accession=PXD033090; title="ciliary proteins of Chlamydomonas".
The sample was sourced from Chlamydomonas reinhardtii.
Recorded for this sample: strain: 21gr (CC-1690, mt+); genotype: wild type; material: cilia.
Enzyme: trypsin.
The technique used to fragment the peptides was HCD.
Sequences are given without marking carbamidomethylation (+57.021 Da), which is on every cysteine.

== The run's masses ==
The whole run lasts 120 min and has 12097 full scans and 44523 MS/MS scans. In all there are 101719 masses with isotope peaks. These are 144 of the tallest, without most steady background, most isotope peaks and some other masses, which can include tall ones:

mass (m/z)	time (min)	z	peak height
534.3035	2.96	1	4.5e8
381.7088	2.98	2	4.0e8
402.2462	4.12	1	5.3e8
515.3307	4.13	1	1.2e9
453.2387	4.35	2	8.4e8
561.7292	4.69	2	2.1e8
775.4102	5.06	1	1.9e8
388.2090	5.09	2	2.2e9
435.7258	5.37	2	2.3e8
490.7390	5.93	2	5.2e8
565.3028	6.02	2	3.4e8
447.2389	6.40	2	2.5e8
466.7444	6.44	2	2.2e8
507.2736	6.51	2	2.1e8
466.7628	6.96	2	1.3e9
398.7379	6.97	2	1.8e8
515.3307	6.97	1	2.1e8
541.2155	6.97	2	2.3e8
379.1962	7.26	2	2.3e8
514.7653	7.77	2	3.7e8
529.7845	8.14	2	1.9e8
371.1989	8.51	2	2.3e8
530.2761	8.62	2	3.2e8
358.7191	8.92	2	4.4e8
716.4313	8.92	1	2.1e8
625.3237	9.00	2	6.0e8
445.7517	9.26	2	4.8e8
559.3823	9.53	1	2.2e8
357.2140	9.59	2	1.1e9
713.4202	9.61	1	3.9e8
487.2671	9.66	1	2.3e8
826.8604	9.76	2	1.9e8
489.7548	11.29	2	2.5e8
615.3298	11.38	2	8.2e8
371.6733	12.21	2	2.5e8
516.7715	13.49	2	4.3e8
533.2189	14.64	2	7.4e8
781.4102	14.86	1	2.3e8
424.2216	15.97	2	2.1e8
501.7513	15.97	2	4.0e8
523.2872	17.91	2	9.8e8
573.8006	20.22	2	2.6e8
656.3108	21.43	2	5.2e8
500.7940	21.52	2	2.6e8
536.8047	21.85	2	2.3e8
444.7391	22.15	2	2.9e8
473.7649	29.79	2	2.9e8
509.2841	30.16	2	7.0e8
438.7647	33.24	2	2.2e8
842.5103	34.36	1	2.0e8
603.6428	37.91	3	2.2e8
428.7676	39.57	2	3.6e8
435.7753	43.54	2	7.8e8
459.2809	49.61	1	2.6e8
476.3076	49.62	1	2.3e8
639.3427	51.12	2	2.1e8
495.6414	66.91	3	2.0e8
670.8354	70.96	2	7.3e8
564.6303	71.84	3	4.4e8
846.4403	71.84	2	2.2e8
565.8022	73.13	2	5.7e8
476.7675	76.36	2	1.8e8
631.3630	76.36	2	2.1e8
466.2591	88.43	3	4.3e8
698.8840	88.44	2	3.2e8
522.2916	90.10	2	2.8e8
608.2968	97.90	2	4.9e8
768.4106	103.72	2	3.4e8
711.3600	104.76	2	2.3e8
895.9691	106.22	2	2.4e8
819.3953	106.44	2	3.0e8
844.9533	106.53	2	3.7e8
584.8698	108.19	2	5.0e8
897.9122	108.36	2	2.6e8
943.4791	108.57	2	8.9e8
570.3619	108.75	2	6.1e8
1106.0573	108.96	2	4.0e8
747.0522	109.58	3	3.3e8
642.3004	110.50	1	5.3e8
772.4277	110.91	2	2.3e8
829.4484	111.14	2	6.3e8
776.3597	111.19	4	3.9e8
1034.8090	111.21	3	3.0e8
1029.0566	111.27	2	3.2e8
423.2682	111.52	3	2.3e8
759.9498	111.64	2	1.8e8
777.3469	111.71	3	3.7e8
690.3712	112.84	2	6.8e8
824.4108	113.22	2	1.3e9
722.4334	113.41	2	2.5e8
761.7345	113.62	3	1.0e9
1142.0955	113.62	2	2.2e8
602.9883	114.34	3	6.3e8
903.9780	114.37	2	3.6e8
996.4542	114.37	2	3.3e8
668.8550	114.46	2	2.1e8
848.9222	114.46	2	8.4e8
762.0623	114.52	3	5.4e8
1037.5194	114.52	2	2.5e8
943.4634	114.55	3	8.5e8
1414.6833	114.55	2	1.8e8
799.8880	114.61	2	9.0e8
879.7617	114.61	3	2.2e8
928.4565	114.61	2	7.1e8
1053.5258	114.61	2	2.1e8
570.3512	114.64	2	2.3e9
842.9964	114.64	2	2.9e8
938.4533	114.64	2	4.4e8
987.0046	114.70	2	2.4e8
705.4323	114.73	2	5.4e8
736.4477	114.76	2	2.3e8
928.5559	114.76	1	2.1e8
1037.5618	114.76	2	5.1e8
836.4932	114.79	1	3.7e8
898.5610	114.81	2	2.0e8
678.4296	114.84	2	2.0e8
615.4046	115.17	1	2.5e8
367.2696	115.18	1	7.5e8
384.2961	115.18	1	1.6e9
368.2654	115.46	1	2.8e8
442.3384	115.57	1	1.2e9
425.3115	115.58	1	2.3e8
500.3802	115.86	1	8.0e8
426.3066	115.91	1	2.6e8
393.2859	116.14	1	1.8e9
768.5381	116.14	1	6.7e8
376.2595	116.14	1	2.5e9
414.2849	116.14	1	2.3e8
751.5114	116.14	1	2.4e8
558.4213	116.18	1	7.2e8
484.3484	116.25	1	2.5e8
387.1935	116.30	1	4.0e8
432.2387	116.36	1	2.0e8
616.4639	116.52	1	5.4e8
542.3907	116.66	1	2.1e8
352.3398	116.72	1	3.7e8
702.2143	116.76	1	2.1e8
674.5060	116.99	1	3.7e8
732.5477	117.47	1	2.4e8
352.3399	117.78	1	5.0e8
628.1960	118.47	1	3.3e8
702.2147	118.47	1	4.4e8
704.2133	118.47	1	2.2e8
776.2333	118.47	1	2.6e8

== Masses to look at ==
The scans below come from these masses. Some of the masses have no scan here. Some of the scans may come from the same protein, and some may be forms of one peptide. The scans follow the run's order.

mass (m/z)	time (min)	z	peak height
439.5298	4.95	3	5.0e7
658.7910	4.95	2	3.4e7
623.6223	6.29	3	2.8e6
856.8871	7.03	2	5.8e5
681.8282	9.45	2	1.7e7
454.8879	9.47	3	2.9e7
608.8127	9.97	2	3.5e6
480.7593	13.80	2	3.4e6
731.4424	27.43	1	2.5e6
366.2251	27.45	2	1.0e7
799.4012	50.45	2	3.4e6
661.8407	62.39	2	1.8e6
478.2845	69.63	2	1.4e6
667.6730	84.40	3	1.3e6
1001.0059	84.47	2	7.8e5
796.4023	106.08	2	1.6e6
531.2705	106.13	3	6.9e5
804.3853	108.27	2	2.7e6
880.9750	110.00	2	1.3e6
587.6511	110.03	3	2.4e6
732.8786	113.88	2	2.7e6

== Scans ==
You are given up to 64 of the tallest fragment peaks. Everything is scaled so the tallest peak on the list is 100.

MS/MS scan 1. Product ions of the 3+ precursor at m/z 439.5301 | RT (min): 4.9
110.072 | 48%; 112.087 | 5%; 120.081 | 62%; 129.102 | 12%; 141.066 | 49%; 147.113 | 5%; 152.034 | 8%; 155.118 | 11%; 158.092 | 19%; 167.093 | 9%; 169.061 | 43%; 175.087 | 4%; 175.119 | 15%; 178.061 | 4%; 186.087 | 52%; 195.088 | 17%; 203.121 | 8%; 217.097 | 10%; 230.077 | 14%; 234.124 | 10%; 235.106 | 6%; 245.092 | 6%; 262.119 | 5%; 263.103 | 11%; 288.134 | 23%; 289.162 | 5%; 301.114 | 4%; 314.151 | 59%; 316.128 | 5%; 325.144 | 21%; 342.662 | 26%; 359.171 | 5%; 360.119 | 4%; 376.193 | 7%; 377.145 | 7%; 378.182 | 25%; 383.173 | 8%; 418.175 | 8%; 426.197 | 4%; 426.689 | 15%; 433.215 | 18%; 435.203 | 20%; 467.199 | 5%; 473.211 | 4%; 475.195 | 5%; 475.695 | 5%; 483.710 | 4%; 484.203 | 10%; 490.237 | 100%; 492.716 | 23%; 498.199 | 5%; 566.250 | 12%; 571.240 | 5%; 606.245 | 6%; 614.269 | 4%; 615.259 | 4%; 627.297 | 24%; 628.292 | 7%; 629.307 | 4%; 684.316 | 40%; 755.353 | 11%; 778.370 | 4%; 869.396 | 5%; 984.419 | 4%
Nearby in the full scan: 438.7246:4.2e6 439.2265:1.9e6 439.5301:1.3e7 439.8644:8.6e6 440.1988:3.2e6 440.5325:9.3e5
Possible peptides:
1) ANFDNAGHGGSGGR: 0.99
From: PAS domain-containing protein (CHLRE_08g362100v5, A0A2K3DGM5)
Fragment annotation: 175.119 y1 +R, 289.162 y3 +GG, 376.193 y4 +S, 433.215 y5 +G, 490.237 y6 +G, 627.297 y7 +H, 314.151 y7^2, 684.316 y8 +G, 342.662 y8^2, 755.353 y9 +A, 378.182 y9^2, 869.396 y10 +N, 435.203 y10^2, 984.419 y11 +D, 492.716 y11^2, 566.250 y12^2 +F, 186.087 b2 +AN, 359.171 y4-NH3, 473.211 y6-NH3, 426.197 y10-H2O^2, 426.689 y10-NH3^2, 483.710 y11-H2O^2, 484.203 y11-NH3^2, 614.269 y13-H2O^2, 169.061 b2-NH3, 316.128 b3-NH3, 158.092 a2, 167.093 internal GH-CO, 195.088 internal GH, 230.077 internal DN, 234.124 internal NF-CO, 235.106 internal FD-CO, 262.119 internal NF, 263.103 internal FD, 301.114 internal DNA, 377.145 internal NFD, 110.072 Imm-H, 112.087 Imm-R-NH3, 120.081 Imm-F

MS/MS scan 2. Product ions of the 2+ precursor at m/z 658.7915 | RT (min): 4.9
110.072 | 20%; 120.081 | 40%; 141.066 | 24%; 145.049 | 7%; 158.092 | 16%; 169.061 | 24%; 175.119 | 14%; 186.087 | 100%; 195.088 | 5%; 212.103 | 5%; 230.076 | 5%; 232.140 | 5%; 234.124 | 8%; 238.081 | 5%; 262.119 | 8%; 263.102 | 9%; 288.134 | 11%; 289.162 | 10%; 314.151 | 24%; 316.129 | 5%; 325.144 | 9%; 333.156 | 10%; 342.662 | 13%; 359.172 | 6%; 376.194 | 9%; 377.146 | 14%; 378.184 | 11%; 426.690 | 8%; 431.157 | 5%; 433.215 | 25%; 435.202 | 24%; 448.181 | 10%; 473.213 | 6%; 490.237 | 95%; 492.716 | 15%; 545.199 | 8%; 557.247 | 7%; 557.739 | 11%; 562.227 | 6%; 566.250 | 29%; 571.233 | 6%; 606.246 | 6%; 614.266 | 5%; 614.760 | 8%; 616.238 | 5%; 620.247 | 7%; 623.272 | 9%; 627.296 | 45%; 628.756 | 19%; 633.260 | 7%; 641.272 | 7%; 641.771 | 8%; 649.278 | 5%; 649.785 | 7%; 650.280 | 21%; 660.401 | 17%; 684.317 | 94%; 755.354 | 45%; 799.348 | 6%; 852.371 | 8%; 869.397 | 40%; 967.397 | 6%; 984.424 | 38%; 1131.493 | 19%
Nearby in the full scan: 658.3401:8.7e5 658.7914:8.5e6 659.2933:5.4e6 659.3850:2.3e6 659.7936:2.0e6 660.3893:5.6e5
Same neutral mass as scan 1, at another charge and at about the same time. The peaks in common include scan 1's y8^2, y9, y9^2, y10, y10^2, y11, y11^2 and y12^2.
Possible peptides:
1) ANFDNAGHGGSGGR: 0.99
From: PAS domain-containing protein (CHLRE_08g362100v5, A0A2K3DGM5)
Fragment annotation: 175.119 y1 +R, 232.140 y2 +G, 289.162 y3 +G, 376.194 y4 +S, 433.215 y5 +G, 490.237 y6 +G, 627.296 y7 +H, 314.151 y7^2, 684.317 y8 +G, 342.662 y8^2, 755.354 y9 +A, 378.184 y9^2, 869.397 y10 +N, 435.202 y10^2, 984.424 y11 +D, 492.716 y11^2, 1131.493 y12 +F, 566.250 y12^2, 623.272 y13^2 +N, 186.087 b2 +AN, 333.156 b3 +F, 448.181 b4 +D, 562.227 b5 +N, 633.260 b6 +A, 473.213 y6-NH3, 852.371 y10-NH3, 426.690 y10-NH3^2, 967.397 y11-NH3, 557.247 y12-H2O^2, 557.739 y12-NH3^2, 614.266 y13-H2O^2, 614.760 y13-NH3^2, 169.061 b2-NH3, 316.129 b3-NH3, 431.157 b4-NH3, 545.199 b5-NH3, 616.238 b6-NH3, 158.092 a2, 649.785 precursor-H2O^2, 650.280 precursor-NH3^2, 195.088 internal GH, 230.076 internal DN, 234.124 internal NF-CO, 262.119 internal NF, 263.102 internal FD, 377.146 internal NFD, 110.072 Imm-H, 120.081 Imm-F

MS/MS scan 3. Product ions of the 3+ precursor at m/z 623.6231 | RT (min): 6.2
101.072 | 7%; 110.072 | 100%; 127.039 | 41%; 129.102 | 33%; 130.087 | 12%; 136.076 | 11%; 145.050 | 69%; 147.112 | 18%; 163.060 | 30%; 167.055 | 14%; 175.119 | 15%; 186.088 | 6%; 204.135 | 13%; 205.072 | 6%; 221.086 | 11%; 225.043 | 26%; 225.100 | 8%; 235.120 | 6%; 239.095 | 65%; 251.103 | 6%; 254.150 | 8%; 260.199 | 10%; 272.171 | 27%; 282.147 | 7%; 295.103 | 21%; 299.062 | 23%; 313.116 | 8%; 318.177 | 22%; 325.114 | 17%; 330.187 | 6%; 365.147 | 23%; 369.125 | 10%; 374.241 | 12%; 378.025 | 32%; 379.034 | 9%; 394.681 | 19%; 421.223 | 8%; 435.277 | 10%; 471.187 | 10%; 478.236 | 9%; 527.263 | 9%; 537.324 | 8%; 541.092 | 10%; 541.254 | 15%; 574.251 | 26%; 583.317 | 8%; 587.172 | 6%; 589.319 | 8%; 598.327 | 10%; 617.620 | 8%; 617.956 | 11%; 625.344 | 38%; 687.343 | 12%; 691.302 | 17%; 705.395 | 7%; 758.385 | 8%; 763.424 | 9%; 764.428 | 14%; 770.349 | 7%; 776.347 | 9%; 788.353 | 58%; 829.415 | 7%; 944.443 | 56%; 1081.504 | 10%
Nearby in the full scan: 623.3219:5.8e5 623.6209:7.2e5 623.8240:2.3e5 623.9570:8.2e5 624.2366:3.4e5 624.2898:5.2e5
Possible peptides:
1) RSGTGDLAADHPGSNN(deam)GGGK: 0.90
From: PAS domain-containing protein (CHLRE_08g362100v5, A0A2K3DGM5)
Fragment annotation: 147.112 y1 +K, 204.135 y2 +G, 318.177 y4 +GG, 691.302 y8, 788.353 y9 +P, 394.681 y9^2, 574.251 b6, 687.343 b7 +L, 758.385 b8 +A, 829.415 b9 +A, 944.443 b10 +D, 1081.504 b11 +H, 541.254 b11^2, 776.347 b16^2, 129.102 y1-H2O, 130.087 y1-NH3, 770.349 y9-H2O, 617.620 precursor-H2O^3, 471.187 internal PGSNN(deam), 110.072 Imm-H, 617.956 precursor-H2O^3 13C

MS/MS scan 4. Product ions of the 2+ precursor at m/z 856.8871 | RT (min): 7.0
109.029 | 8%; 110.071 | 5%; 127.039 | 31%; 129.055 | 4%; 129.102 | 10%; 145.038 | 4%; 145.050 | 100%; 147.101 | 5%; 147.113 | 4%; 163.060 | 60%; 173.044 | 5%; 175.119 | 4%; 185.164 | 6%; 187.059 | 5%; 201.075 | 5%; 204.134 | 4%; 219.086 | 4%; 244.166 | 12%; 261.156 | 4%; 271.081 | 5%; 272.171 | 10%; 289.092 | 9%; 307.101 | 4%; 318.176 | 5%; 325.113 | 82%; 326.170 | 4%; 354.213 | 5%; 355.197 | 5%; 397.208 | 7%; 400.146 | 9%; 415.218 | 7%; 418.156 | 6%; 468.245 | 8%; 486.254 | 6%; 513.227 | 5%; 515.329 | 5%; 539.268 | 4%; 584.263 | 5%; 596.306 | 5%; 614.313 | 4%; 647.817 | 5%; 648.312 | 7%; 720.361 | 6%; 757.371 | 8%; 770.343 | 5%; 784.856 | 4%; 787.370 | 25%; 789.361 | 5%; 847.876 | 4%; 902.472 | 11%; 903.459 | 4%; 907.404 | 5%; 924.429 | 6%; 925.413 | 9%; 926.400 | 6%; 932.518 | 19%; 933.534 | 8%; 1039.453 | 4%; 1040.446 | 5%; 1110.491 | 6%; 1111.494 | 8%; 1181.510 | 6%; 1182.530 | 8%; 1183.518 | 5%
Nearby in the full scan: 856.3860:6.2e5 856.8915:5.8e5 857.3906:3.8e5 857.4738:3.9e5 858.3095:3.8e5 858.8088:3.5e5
Possible peptides:
1) SGTGDLAADHPGSNNGGGK isolated at M+1: 0.99
From: PAS domain-containing protein (CHLRE_08g362100v5, A0A2K3DGM5)
Fragment annotation: 147.113 y1 +K, 204.134 y2 +G, 261.156 y3 +G, 318.176 y4 +G, 787.370 y9, 924.429 y10 +H, 1039.453 y11 +D, 1110.491 y12 +A, 418.156 b5, 129.102 y1-H2O, 400.146 b5-H2O, 513.227 b6-H2O, 584.263 b7-H2O, 847.876 precursor-NH3^2, 110.071 Imm-H, 1111.494 y12 13C

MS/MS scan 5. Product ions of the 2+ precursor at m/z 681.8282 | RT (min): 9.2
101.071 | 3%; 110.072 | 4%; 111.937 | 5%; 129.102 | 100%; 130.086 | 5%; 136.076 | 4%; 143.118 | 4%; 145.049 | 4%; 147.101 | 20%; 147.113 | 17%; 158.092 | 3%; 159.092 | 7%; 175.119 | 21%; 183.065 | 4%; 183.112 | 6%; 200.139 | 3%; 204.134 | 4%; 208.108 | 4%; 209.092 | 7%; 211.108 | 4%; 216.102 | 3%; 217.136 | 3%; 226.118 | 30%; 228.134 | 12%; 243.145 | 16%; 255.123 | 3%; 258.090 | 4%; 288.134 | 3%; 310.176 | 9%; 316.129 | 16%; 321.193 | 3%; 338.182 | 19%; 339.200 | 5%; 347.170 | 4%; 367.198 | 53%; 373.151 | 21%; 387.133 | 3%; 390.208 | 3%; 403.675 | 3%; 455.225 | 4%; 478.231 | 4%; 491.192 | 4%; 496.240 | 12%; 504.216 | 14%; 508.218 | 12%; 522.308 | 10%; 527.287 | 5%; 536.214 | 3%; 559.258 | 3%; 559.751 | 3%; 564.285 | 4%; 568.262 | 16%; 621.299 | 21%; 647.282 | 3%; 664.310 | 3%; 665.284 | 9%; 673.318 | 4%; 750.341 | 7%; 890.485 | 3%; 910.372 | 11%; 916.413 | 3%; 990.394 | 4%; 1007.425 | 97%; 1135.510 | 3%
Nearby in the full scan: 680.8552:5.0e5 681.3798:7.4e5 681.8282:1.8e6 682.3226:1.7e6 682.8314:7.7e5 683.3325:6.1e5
Possible peptides:
1) LNKPCEGPEYR: 0.99
From: PAS domain-containing protein (CHLRE_08g362100v5, A0A2K3DGM5)
Fragment annotation: 175.119 y1 +R, 338.182 y2 +Y, 621.299 y5 +GPE, 750.341 y6 +E, 910.372 y7 +C, 1007.425 y8 +P, 504.216 y8^2, 1135.510 y9 +K, 568.262 y9^2, 228.134 b2 +LN, 158.092 y1-NH3, 990.394 y8-NH3, 559.258 y9-H2O^2, 559.751 y9-NH3^2, 211.108 b2-NH3, 339.200 b3-NH3, 200.139 a2, 673.318 precursor-NH3^2, 387.133 internal PCE, 136.076 Imm-Y

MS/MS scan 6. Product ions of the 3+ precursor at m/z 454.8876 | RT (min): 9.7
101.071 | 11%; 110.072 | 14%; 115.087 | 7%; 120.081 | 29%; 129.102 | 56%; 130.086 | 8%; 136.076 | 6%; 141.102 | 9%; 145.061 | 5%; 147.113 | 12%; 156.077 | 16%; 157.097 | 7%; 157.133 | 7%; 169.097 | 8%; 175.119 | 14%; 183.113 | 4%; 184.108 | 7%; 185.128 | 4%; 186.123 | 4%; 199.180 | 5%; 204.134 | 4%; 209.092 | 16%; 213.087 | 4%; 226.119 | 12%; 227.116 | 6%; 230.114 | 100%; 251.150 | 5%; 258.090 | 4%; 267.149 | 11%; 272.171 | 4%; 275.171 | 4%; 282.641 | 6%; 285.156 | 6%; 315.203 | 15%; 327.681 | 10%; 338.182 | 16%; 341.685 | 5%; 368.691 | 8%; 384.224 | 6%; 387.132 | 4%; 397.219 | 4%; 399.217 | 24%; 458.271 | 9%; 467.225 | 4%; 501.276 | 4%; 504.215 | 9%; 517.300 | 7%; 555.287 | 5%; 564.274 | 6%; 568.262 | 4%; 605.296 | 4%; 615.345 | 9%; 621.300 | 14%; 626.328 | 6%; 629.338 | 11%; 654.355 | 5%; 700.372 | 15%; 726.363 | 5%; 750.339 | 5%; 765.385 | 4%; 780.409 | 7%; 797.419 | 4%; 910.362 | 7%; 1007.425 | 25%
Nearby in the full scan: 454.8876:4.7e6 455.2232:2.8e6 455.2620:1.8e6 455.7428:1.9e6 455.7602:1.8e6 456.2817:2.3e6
Same neutral mass as scan 5, at another charge. Shared peaks include scan 5's y1, y2, y5, y6, y7, y8, y8^2 and y9^2.
Possible peptides:
1) LNKPCEGPEYR: 0.99
From: PAS domain-containing protein (CHLRE_08g362100v5, A0A2K3DGM5)
Fragment annotation: 175.119 y1 +R, 338.182 y2 +Y, 467.225 y3 +E, 564.274 y4 +P, 282.641 y4^2, 621.300 y5 +G, 750.339 y6 +E, 910.362 y7 +C, 1007.425 y8 +P, 504.215 y8^2, 568.262 y9^2 +K, 136.076 Imm-Y

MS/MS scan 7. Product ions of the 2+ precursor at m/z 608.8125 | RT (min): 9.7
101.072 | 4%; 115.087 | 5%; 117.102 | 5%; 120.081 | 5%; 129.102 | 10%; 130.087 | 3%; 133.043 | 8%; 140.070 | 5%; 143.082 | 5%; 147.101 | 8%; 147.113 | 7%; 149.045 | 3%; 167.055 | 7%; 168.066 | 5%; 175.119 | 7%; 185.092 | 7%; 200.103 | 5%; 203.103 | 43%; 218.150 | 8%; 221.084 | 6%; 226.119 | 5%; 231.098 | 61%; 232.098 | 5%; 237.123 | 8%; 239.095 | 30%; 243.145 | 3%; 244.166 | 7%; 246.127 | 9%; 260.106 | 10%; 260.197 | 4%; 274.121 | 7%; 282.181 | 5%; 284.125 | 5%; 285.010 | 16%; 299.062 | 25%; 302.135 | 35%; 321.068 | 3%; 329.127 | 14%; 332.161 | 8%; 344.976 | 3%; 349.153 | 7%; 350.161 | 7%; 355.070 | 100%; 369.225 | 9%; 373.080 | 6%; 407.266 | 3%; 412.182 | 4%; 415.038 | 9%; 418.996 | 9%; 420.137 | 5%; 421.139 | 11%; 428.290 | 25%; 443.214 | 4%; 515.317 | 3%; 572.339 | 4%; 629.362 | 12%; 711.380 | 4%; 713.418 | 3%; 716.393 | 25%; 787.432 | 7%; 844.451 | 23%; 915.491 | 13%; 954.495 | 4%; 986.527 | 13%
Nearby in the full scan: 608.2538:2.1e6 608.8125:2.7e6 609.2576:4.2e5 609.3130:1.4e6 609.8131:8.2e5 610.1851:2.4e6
Possible peptides:
1) TEAAGASGGSPLAK: 0.99
From: Uncharacterized protein (CHLRE_10g458600v5, A0A2K3DBQ1)
Fragment annotation: 147.113 y1 +K, 218.150 y2 +A, 428.290 y4 +PL, 515.317 y5 +S, 572.339 y6 +G, 629.362 y7 +G, 716.393 y8 +S, 787.432 y9 +A, 844.451 y10 +G, 915.491 y11 +A, 986.527 y12 +A, 231.098 b2 +TE, 302.135 b3 +A, 129.102 y1-H2O, 130.087 y1-NH3, 284.125 b3-H2O, 412.182 b5-H2O, 203.103 a2, 200.103 internal AAG, 282.181 internal PLA

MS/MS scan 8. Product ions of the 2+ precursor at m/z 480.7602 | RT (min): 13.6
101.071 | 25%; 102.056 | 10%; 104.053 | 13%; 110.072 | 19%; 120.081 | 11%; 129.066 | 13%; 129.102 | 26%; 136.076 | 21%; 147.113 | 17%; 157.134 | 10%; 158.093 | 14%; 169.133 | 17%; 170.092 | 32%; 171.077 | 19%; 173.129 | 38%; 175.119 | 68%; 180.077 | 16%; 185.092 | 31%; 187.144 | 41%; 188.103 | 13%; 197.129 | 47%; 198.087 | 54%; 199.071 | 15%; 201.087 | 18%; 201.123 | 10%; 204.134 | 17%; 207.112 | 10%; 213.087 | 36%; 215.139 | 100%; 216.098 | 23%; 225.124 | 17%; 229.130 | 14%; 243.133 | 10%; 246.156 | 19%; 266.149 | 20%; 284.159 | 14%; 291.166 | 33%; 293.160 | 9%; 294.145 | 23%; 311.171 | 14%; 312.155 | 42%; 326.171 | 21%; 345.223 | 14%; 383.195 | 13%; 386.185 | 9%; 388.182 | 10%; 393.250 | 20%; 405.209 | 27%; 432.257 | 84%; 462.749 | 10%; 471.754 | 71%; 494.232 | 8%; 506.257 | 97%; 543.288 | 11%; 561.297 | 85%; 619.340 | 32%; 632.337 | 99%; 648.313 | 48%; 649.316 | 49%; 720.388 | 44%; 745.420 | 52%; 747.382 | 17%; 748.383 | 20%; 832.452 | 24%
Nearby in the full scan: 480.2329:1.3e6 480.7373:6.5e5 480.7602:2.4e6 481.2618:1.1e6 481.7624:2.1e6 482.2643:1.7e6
Possible peptides:
1) QSLAESVAR: 0.99
From: Uncharacterized protein (CHLRE_10g458600v5, A0A2K3DBQ1)
Fragment annotation: 175.119 y1 +R, 246.156 y2 +A, 345.223 y3 +V, 432.257 y4 +S, 561.297 y5 +E, 632.337 y6 +A, 745.420 y7 +L, 832.452 y8 +S, 216.098 b2 +QS, 158.093 y1-NH3, 229.130 y2-NH3, 543.288 y5-H2O, 198.087 b2-H2O, 199.071 b2-NH3, 311.171 b3-H2O, 312.155 b3-NH3, 383.195 b4-NH3, 101.071 a1, 188.103 a2, 471.754 precursor-H2O^2, 173.129 internal SL-CO, 201.087 internal AE, 201.123 internal SL, 102.056 Imm-E

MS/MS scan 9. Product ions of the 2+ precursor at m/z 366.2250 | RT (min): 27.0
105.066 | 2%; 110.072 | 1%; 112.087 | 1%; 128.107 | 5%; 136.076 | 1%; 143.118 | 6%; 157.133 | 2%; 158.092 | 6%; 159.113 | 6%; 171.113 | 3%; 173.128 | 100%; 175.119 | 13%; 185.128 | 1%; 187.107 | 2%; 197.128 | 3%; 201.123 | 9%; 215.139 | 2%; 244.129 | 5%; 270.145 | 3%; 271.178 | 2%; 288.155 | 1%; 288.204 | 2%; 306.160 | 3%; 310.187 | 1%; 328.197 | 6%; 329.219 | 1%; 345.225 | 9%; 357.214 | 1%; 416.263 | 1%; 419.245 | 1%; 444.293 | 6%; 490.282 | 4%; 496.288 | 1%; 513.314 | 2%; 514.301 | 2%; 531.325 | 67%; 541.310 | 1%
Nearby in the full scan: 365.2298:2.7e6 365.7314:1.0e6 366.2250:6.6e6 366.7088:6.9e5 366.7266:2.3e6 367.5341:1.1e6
Possible peptides:
1) SISVGLR: 0.99
From: PAS domain-containing protein (CHLRE_08g362100v5, A0A2K3DGM5)
Fragment annotation: 175.119 y1 +R, 288.204 y2 +L, 345.225 y3 +G, 444.293 y4 +V, 531.325 y5 +S, 201.123 b2 +SI, 288.155 b3 +S, 158.092 y1-NH3, 271.178 y2-NH3, 328.197 y3-NH3, 513.314 y5-H2O, 514.301 y5-NH3, 270.145 b3-H2O, 173.128 a2, 143.118 internal GL-CO, 159.113 internal SV-CO, 171.113 internal GL, 187.107 internal SV, 244.129 internal SVG, 357.214 internal ISVG, 112.087 Imm-R-NH3

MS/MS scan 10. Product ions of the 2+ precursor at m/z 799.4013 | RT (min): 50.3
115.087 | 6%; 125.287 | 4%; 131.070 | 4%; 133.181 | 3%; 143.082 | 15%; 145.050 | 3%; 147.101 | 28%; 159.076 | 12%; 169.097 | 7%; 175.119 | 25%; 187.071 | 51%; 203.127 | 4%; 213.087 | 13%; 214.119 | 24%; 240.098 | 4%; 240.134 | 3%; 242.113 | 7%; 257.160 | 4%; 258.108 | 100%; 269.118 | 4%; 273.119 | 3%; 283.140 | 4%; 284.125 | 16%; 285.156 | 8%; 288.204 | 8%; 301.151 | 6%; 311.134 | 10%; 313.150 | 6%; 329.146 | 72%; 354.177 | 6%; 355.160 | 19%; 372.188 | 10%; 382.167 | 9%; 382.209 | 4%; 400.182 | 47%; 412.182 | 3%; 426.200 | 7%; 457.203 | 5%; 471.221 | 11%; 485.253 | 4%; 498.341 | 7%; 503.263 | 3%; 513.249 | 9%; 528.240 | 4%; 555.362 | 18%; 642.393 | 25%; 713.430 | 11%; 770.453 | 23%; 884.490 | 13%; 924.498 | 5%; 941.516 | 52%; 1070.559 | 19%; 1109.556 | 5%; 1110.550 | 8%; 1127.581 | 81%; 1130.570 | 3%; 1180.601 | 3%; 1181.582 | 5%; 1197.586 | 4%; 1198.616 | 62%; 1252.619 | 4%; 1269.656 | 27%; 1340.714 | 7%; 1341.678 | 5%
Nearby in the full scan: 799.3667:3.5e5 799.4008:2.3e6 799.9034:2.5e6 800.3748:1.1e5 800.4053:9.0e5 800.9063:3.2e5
Possible peptides:
1) DAAAAAGEGNGASGPLLR: 0.99
From: PAS domain-containing protein (CHLRE_08g362100v5, A0A2K3DGM5)
Fragment annotation: 175.119 y1 +R, 288.204 y2 +L, 498.341 y4 +PL, 555.362 y5 +G, 642.393 y6 +S, 713.430 y7 +A, 770.453 y8 +G, 884.490 y9 +N, 941.516 y10 +G, 1070.559 y11 +E, 1127.581 y12 +G, 1198.616 y13 +A, 1269.656 y14 +A, 187.071 b2 +DA, 258.108 b3 +A, 329.146 b4 +A, 400.182 b5 +A, 471.221 b6 +A, 528.240 b7 +G, 924.498 y10-NH3, 1110.550 y12-NH3, 1180.601 y13-H2O, 1181.582 y13-NH3, 1252.619 y14-NH3, 240.098 b3-H2O, 311.134 b4-H2O, 159.076 a2, 301.151 a4, 372.188 a5, 115.087 internal AA-CO, 143.082 internal AA, 214.119 internal AAA, 242.113 internal SGP, 273.119 internal GASG, 285.156 internal AAAA, 313.150 internal ASGP

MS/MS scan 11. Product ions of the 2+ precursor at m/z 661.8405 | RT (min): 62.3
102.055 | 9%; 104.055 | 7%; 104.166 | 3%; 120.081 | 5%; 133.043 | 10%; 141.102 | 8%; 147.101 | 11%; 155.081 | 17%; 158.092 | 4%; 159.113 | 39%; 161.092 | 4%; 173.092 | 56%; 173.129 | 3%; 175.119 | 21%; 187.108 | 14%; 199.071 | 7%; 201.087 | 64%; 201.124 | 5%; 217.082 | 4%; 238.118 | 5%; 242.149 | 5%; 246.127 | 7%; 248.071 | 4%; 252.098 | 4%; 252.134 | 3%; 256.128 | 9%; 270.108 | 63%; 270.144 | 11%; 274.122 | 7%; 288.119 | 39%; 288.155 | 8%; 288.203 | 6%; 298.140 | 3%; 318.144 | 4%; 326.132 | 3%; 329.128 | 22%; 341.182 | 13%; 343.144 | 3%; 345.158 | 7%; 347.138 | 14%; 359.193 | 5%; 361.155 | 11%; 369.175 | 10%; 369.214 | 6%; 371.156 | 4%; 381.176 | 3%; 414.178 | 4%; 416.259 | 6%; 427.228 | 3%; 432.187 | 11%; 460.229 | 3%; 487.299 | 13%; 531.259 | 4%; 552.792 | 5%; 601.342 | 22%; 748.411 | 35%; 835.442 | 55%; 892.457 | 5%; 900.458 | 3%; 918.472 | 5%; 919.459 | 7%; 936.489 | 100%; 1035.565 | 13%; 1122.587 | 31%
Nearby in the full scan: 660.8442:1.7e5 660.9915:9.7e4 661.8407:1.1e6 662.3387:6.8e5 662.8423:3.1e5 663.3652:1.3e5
Possible peptides:
1) AESVTSFNAQLR: 0.99
From: Uncharacterized protein (CHLRE_10g458600v5, A0A2K3DBQ1)
Fragment annotation: 175.119 y1 +R, 288.203 y2 +L, 416.259 y3 +Q, 487.299 y4 +A, 601.342 y5 +N, 748.411 y6 +F, 835.442 y7 +S, 936.489 y8 +T, 1035.565 y9 +V, 1122.587 y10 +S, 201.087 b2 +AE, 288.119 b3 +S, 158.092 y1-NH3, 918.472 y8-H2O, 919.459 y8-NH3, 552.792 y10-H2O^2, 270.108 b3-H2O, 369.175 b4-H2O, 173.092 a2, 159.113 internal SV-CO, 173.129 internal VT-CO, 187.108 internal SV, 199.071 internal ES-H2O, 201.124 internal VT, 217.082 internal ES, 242.149 internal QL, 270.144 internal SVT-H2O, 288.155 internal SVT, 427.228 internal NAQL, 102.055 Imm-E, 120.081 Imm-F

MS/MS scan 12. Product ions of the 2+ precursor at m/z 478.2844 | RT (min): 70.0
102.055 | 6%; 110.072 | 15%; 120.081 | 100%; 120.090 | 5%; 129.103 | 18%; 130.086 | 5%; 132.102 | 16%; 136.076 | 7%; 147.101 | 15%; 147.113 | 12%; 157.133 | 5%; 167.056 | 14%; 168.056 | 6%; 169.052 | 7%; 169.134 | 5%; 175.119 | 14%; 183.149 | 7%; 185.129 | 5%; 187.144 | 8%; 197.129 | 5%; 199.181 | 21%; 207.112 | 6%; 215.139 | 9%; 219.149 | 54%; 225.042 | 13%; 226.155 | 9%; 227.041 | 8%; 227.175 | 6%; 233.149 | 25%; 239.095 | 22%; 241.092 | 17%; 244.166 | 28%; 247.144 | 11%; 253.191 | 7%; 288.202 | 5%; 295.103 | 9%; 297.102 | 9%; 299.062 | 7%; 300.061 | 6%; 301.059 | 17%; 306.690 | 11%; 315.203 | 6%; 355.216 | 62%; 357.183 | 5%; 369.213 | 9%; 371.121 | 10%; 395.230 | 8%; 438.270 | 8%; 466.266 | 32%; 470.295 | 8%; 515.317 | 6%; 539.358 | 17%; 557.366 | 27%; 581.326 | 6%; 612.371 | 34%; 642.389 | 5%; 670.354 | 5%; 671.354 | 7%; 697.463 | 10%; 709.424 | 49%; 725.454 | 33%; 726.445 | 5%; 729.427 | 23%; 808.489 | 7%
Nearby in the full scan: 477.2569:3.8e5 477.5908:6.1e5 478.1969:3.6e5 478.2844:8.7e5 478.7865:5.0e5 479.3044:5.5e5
Possible peptides:
1) VFPPSLAPK: 0.99
From: Uncharacterized protein (CHLRE_10g458600v5, A0A2K3DBQ1)
Fragment annotation: 147.113 y1 +K, 244.166 y2 +P, 315.203 y3 +A, 515.317 y5 +SL, 612.371 y6 +P, 306.690 y6^2, 709.424 y7 +P, 355.216 y7^2, 247.144 b2 +VF, 129.103 y1-H2O, 130.086 y1-NH3, 226.155 y2-H2O, 219.149 a2, 369.213 internal PSLA, 395.230 internal PPSL, 466.266 internal PPSLA, 120.081 Imm-F

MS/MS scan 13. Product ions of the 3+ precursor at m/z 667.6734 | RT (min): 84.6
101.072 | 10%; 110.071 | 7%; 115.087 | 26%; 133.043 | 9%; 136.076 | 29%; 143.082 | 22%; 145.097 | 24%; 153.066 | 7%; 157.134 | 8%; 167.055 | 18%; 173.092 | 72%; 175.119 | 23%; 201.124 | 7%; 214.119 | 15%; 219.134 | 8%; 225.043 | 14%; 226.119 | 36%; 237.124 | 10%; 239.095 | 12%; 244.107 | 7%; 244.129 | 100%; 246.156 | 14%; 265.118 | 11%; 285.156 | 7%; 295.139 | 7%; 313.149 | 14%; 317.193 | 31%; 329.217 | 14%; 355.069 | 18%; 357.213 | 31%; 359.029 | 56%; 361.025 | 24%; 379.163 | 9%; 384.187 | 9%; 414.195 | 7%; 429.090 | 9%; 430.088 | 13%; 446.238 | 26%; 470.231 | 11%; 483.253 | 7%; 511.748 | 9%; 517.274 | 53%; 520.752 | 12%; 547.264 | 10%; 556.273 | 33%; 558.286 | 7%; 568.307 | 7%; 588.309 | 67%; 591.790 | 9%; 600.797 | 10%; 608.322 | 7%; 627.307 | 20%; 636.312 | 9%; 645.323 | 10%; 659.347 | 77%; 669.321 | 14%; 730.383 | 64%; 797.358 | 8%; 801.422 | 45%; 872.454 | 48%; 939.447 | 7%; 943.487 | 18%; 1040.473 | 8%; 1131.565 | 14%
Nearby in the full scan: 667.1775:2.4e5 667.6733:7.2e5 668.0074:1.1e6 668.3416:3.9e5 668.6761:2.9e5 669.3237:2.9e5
Possible peptides:
1) TAALGSGSPQSTAAAAAAAEAAR: 0.99
From: Uncharacterized protein (CHLRE_10g458600v5, A0A2K3DBQ1)
Fragment annotation: 175.119 y1 +R, 246.156 y2 +A, 317.193 y3 +A, 446.238 y4 +E, 517.274 y5 +A, 588.309 y6 +A, 659.347 y7 +A, 730.383 y8 +A, 801.422 y9 +A, 872.454 y10 +A, 943.487 y11 +A, 1131.565 y13 +ST, 173.092 b2 +TA, 244.129 b3 +A, 357.213 b4 +L, 558.286 b7 +GSG, 645.323 b8 +S, 226.119 b3-H2O, 483.253 b6-H2O, 627.307 b8-H2O, 939.447 b11-H2O, 145.097 a2, 329.217 a4, 115.087 internal AA-CO, 143.082 internal AA, 214.119 internal AAA, 285.156 internal AAAA, 295.139 internal SPQ-H2O, 313.149 internal SPQ, 414.195 internal PQST, 556.273 internal PQSTAA, 101.072 Imm-Q

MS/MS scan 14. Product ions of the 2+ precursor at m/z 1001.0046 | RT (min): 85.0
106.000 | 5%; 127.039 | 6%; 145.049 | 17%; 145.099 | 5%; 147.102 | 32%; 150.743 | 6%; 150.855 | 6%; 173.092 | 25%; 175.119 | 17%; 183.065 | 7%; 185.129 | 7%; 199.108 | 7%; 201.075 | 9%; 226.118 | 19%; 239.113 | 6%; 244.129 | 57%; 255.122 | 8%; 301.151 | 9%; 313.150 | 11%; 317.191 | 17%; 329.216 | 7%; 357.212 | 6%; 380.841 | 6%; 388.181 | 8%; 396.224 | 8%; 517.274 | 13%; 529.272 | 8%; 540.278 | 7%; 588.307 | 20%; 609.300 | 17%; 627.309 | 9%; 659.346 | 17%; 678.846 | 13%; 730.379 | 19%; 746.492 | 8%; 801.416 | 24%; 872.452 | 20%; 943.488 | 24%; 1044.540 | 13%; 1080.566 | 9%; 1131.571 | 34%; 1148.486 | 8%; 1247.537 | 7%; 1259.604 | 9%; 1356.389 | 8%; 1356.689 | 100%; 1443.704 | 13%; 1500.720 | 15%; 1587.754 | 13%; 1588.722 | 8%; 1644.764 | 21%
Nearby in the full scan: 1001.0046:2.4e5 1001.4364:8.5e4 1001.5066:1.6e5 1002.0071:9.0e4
Same neutral mass as scan 13, in a different charge state and at about the same time. Recurring here: scan 13's y5, y6, y7, y8, y9, y10, y11 and y13.
Possible peptides:
1) TAALGSGSPQSTAAAAAAAEAAR: 0.99
From: Uncharacterized protein (CHLRE_10g458600v5, A0A2K3DBQ1)
Fragment annotation: 175.119 y1 +R, 317.191 y3 +AA, 517.274 y5 +AE, 588.307 y6 +A, 659.346 y7 +A, 730.379 y8 +A, 801.416 y9 +A, 872.452 y10 +A, 943.488 y11 +A, 1044.540 y12 +T, 1131.571 y13 +S, 1356.689 y15 +PQ, 678.846 y15^2, 1443.704 y16 +S, 1500.720 y17 +G, 1587.754 y18 +S, 1644.764 y19 +G, 173.092 b2 +TA, 244.129 b3 +A, 357.212 b4 +L, 226.118 b3-H2O, 396.224 b5-H2O, 540.278 b7-H2O, 627.309 b8-H2O, 145.099 a2, 329.216 a4, 185.129 internal AL, 313.150 internal SPQ, 388.181 internal QSTA

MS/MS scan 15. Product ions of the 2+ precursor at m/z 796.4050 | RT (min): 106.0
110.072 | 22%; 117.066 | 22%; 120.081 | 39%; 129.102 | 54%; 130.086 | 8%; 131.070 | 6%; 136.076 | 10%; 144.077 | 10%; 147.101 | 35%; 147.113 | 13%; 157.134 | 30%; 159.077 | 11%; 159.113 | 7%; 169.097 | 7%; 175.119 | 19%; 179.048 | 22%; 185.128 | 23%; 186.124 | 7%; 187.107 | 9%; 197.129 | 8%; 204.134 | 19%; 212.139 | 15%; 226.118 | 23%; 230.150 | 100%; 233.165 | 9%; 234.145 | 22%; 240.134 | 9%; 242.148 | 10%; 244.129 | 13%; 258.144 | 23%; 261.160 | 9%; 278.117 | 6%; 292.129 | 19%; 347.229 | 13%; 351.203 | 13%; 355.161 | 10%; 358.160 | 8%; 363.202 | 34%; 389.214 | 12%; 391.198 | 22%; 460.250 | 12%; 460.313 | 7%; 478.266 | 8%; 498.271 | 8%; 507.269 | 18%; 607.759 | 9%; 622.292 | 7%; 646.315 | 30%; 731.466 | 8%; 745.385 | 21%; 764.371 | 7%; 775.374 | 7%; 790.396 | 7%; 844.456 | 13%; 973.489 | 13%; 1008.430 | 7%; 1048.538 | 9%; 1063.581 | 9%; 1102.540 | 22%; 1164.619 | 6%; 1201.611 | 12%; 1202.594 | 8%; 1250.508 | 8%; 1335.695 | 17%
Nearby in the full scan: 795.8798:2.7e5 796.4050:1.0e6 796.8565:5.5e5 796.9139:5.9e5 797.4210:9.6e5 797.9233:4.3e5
Possible peptides:
1) VSGFVEEVVGEANQK: 0.99
From: Uncharacterized protein (CHLRE_10g458600v5, A0A2K3DBQ1)
Fragment annotation: 147.113 y1 +K, 389.214 y3 +NQ, 460.250 y4 +A, 646.315 y6 +GE, 745.385 y7 +V, 844.456 y8 +V, 973.489 y9 +E, 1102.540 y10 +E, 1201.611 y11 +V, 187.107 b2 +VS, 244.129 b3 +G, 391.198 b4 +F, 129.102 y1-H2O, 130.086 y1-NH3, 258.144 y2-NH3, 169.097 b2-H2O, 226.118 b3-H2O, 159.113 a2, 363.202 a4, 292.129 internal SGF, 358.160 internal VEE, 120.081 Imm-F

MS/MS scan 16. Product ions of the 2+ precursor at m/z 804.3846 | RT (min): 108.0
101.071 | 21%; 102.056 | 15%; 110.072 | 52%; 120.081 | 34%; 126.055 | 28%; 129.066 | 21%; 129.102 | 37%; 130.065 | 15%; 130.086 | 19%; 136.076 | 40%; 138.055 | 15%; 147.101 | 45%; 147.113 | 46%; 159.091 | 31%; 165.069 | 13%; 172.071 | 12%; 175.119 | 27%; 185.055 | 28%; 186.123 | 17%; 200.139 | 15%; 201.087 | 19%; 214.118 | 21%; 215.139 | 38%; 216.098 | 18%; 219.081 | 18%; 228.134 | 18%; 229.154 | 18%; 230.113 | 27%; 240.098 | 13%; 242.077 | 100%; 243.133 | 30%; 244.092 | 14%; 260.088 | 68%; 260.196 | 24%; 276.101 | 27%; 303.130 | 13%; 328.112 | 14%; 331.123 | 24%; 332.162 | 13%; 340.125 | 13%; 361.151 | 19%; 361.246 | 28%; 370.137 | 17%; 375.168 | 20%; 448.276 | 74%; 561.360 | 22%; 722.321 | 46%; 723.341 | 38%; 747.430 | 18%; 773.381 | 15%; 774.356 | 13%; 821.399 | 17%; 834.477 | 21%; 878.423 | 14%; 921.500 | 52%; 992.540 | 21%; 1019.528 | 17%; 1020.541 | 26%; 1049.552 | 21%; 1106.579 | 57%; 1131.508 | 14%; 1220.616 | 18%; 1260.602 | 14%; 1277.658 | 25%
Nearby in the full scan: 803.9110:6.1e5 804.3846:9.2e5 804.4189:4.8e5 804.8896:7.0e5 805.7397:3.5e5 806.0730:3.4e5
Possible peptides:
1) DSGAGNGGASSWLSTLK: 0.99
From: PAS domain-containing protein (CHLRE_08g362100v5, A0A2K3DGM5)
Fragment annotation: 147.113 y1 +K, 260.196 y2 +L, 361.246 y3 +T, 448.276 y4 +S, 561.360 y5 +L, 747.430 y6 +W, 834.477 y7 +S, 921.500 y8 +S, 992.540 y9 +A, 1049.552 y10 +G, 1106.579 y11 +G, 1220.616 y12 +N, 1277.658 y13 +G, 260.088 b3 +DSG, 331.123 b4 +A, 129.102 y1-H2O, 130.086 y1-NH3, 1260.602 y13-NH3, 185.055 b2-H2O, 242.077 b3-H2O, 370.137 b5-H2O, 303.130 a4, 101.071 internal GA-CO, 129.066 internal GA, 172.071 internal GN, 215.139 internal TL, 216.098 internal SGA, 361.151 internal SSW, 159.091 Imm-W

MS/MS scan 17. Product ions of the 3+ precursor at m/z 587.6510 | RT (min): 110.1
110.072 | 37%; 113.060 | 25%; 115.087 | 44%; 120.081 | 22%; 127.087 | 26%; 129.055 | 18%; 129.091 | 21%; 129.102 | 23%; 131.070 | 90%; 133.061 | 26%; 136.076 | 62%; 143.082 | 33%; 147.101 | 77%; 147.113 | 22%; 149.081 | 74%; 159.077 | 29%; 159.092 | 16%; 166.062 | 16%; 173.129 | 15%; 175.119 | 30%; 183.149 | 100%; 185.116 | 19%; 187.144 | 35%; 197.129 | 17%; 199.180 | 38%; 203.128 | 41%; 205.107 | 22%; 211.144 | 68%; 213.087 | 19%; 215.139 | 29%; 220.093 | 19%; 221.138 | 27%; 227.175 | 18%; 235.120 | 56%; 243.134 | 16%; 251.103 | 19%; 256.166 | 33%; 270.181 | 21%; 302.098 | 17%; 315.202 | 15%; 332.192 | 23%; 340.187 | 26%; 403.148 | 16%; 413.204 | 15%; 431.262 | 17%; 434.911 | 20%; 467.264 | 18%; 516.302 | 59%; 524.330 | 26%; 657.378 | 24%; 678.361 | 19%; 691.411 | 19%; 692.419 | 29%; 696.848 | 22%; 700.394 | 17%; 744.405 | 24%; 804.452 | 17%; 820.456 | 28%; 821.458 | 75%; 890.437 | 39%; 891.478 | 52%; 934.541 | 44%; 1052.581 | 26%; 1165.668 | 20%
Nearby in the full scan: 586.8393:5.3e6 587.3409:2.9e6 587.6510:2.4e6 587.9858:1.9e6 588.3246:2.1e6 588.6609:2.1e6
Possible peptides:
1) AAILTGEDVSFWRPAK: 0.90
From: Uncharacterized protein (CHLRE_10g458600v5, A0A2K3DBQ1)
Fragment annotation: 147.113 y1 +K, 315.202 y3 +PA, 657.378 y5 +WR, 804.452 y6 +F, 891.478 y7 +S, 696.848 y12^2, 143.082 b2 +AA, 256.166 b3 +I, 129.102 y1-H2O, 115.087 a2, 120.081 Imm-F, 159.092 Imm-W
Looks chimeric with: AAPLEFIVNAK, 2+, precursor 586.84. Ions: 332.192 y3, 431.262 y4, 691.411 y6, 820.456 y7

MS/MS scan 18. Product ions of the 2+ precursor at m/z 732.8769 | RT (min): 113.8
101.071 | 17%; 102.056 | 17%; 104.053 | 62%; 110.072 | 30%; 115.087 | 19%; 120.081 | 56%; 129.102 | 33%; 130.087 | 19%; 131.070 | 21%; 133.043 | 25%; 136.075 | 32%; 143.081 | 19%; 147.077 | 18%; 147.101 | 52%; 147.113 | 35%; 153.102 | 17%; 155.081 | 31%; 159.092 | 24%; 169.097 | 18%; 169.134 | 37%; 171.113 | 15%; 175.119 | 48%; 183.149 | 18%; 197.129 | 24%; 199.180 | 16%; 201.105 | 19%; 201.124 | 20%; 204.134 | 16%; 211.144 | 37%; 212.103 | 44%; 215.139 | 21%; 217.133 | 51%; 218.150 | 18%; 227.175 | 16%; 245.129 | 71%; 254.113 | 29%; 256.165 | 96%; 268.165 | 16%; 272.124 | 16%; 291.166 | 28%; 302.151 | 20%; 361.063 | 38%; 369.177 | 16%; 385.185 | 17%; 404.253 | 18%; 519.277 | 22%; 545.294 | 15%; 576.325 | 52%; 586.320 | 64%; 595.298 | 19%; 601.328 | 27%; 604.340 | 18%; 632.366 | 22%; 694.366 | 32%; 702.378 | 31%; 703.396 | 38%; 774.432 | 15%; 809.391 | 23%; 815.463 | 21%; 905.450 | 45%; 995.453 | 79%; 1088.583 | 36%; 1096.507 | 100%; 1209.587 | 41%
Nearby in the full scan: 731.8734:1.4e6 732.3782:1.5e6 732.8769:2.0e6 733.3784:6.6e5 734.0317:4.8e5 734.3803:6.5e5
Relative to scan 17, this peptide measures about 296.19 Da lighter. Recurring here: scan 17's b2 and b3. Moved by the same mass: scan 17's y7 to 595.298 (y4 here).
Possible peptides:
1) AAILTGEDVSFWR: 0.99
From: Uncharacterized protein (CHLRE_10g458600v5, A0A2K3DBQ1)
Fragment annotation: 175.119 y1 +R, 595.298 y4 +SFW, 694.366 y5 +V, 809.391 y6 +D, 995.453 y8 +GE, 1096.507 y9 +T, 1209.587 y10 +L, 143.081 b2 +AA, 256.165 b3 +I, 115.087 a2, 102.056 Imm-E, 120.081 Imm-F, 159.092 Imm-W

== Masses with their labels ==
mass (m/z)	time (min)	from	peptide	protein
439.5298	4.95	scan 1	ANFDNAGHGGSGGR	PAS domain-containing protein (A0A2K3DGM5)
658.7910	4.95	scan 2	ANFDNAGHGGSGGR	PAS domain-containing protein (A0A2K3DGM5)
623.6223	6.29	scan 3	RSGTGDLAADHPGSNN(deam)GGGK	PAS domain-containing protein (A0A2K3DGM5)
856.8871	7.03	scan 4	SGTGDLAADHPGSNNGGGK isolated at M+1	PAS domain-containing protein (A0A2K3DGM5)
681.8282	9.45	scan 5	LNKPCEGPEYR	PAS domain-containing protein (A0A2K3DGM5)
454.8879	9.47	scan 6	LNKPCEGPEYR	PAS domain-containing protein (A0A2K3DGM5)
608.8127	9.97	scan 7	TEAAGASGGSPLAK	Uncharacterized protein (A0A2K3DBQ1)
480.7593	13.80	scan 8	QSLAESVAR	Uncharacterized protein (A0A2K3DBQ1)
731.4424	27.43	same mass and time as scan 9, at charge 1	SISVGLR	PAS domain-containing protein (A0A2K3DGM5)
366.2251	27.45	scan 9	SISVGLR	PAS domain-containing protein (A0A2K3DGM5)
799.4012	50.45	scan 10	DAAAAAGEGNGASGPLLR	PAS domain-containing protein (A0A2K3DGM5)
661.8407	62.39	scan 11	AESVTSFNAQLR	Uncharacterized protein (A0A2K3DBQ1)
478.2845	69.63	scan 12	VFPPSLAPK	Uncharacterized protein (A0A2K3DBQ1)
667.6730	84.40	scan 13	TAALGSGSPQSTAAAAAAAEAAR	Uncharacterized protein (A0A2K3DBQ1)
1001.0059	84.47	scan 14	TAALGSGSPQSTAAAAAAAEAAR	Uncharacterized protein (A0A2K3DBQ1)
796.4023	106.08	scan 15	VSGFVEEVVGEANQK	Uncharacterized protein (A0A2K3DBQ1)
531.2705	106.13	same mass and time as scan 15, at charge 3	VSGFVEEVVGEANQK	Uncharacterized protein (A0A2K3DBQ1)
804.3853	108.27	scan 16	DSGAGNGGASSWLSTLK	PAS domain-containing protein (A0A2K3DGM5)
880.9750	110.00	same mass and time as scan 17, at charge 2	AAILTGEDVSFWRPAK	Uncharacterized protein (A0A2K3DBQ1)
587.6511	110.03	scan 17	AAILTGEDVSFWRPAK	Uncharacterized protein (A0A2K3DBQ1)
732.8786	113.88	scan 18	AAILTGEDVSFWR	Uncharacterized protein (A0A2K3DBQ1)

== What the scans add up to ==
- Scans 1, 2, 3, 4, 5, 6, 9, 10 and 16: 7 peptides of PAS domain-containing protein (CHLRE_08g362100v5, A0A2K3DGM5). These scans cover residues 2300-2333, 2348-2365, 2372-2388, 2489-2495 and 2546-2556 of its 2848 residues.
- Scans 7, 8, 11, 12, 13, 14, 15, 17 and 18: 8 peptides of Uncharacterized protein (CHLRE_10g458600v5, A0A2K3DBQ1). These scans cover residues 40-48, 85-112, 119-150, 159-173 and 443-456 of its 458 residues.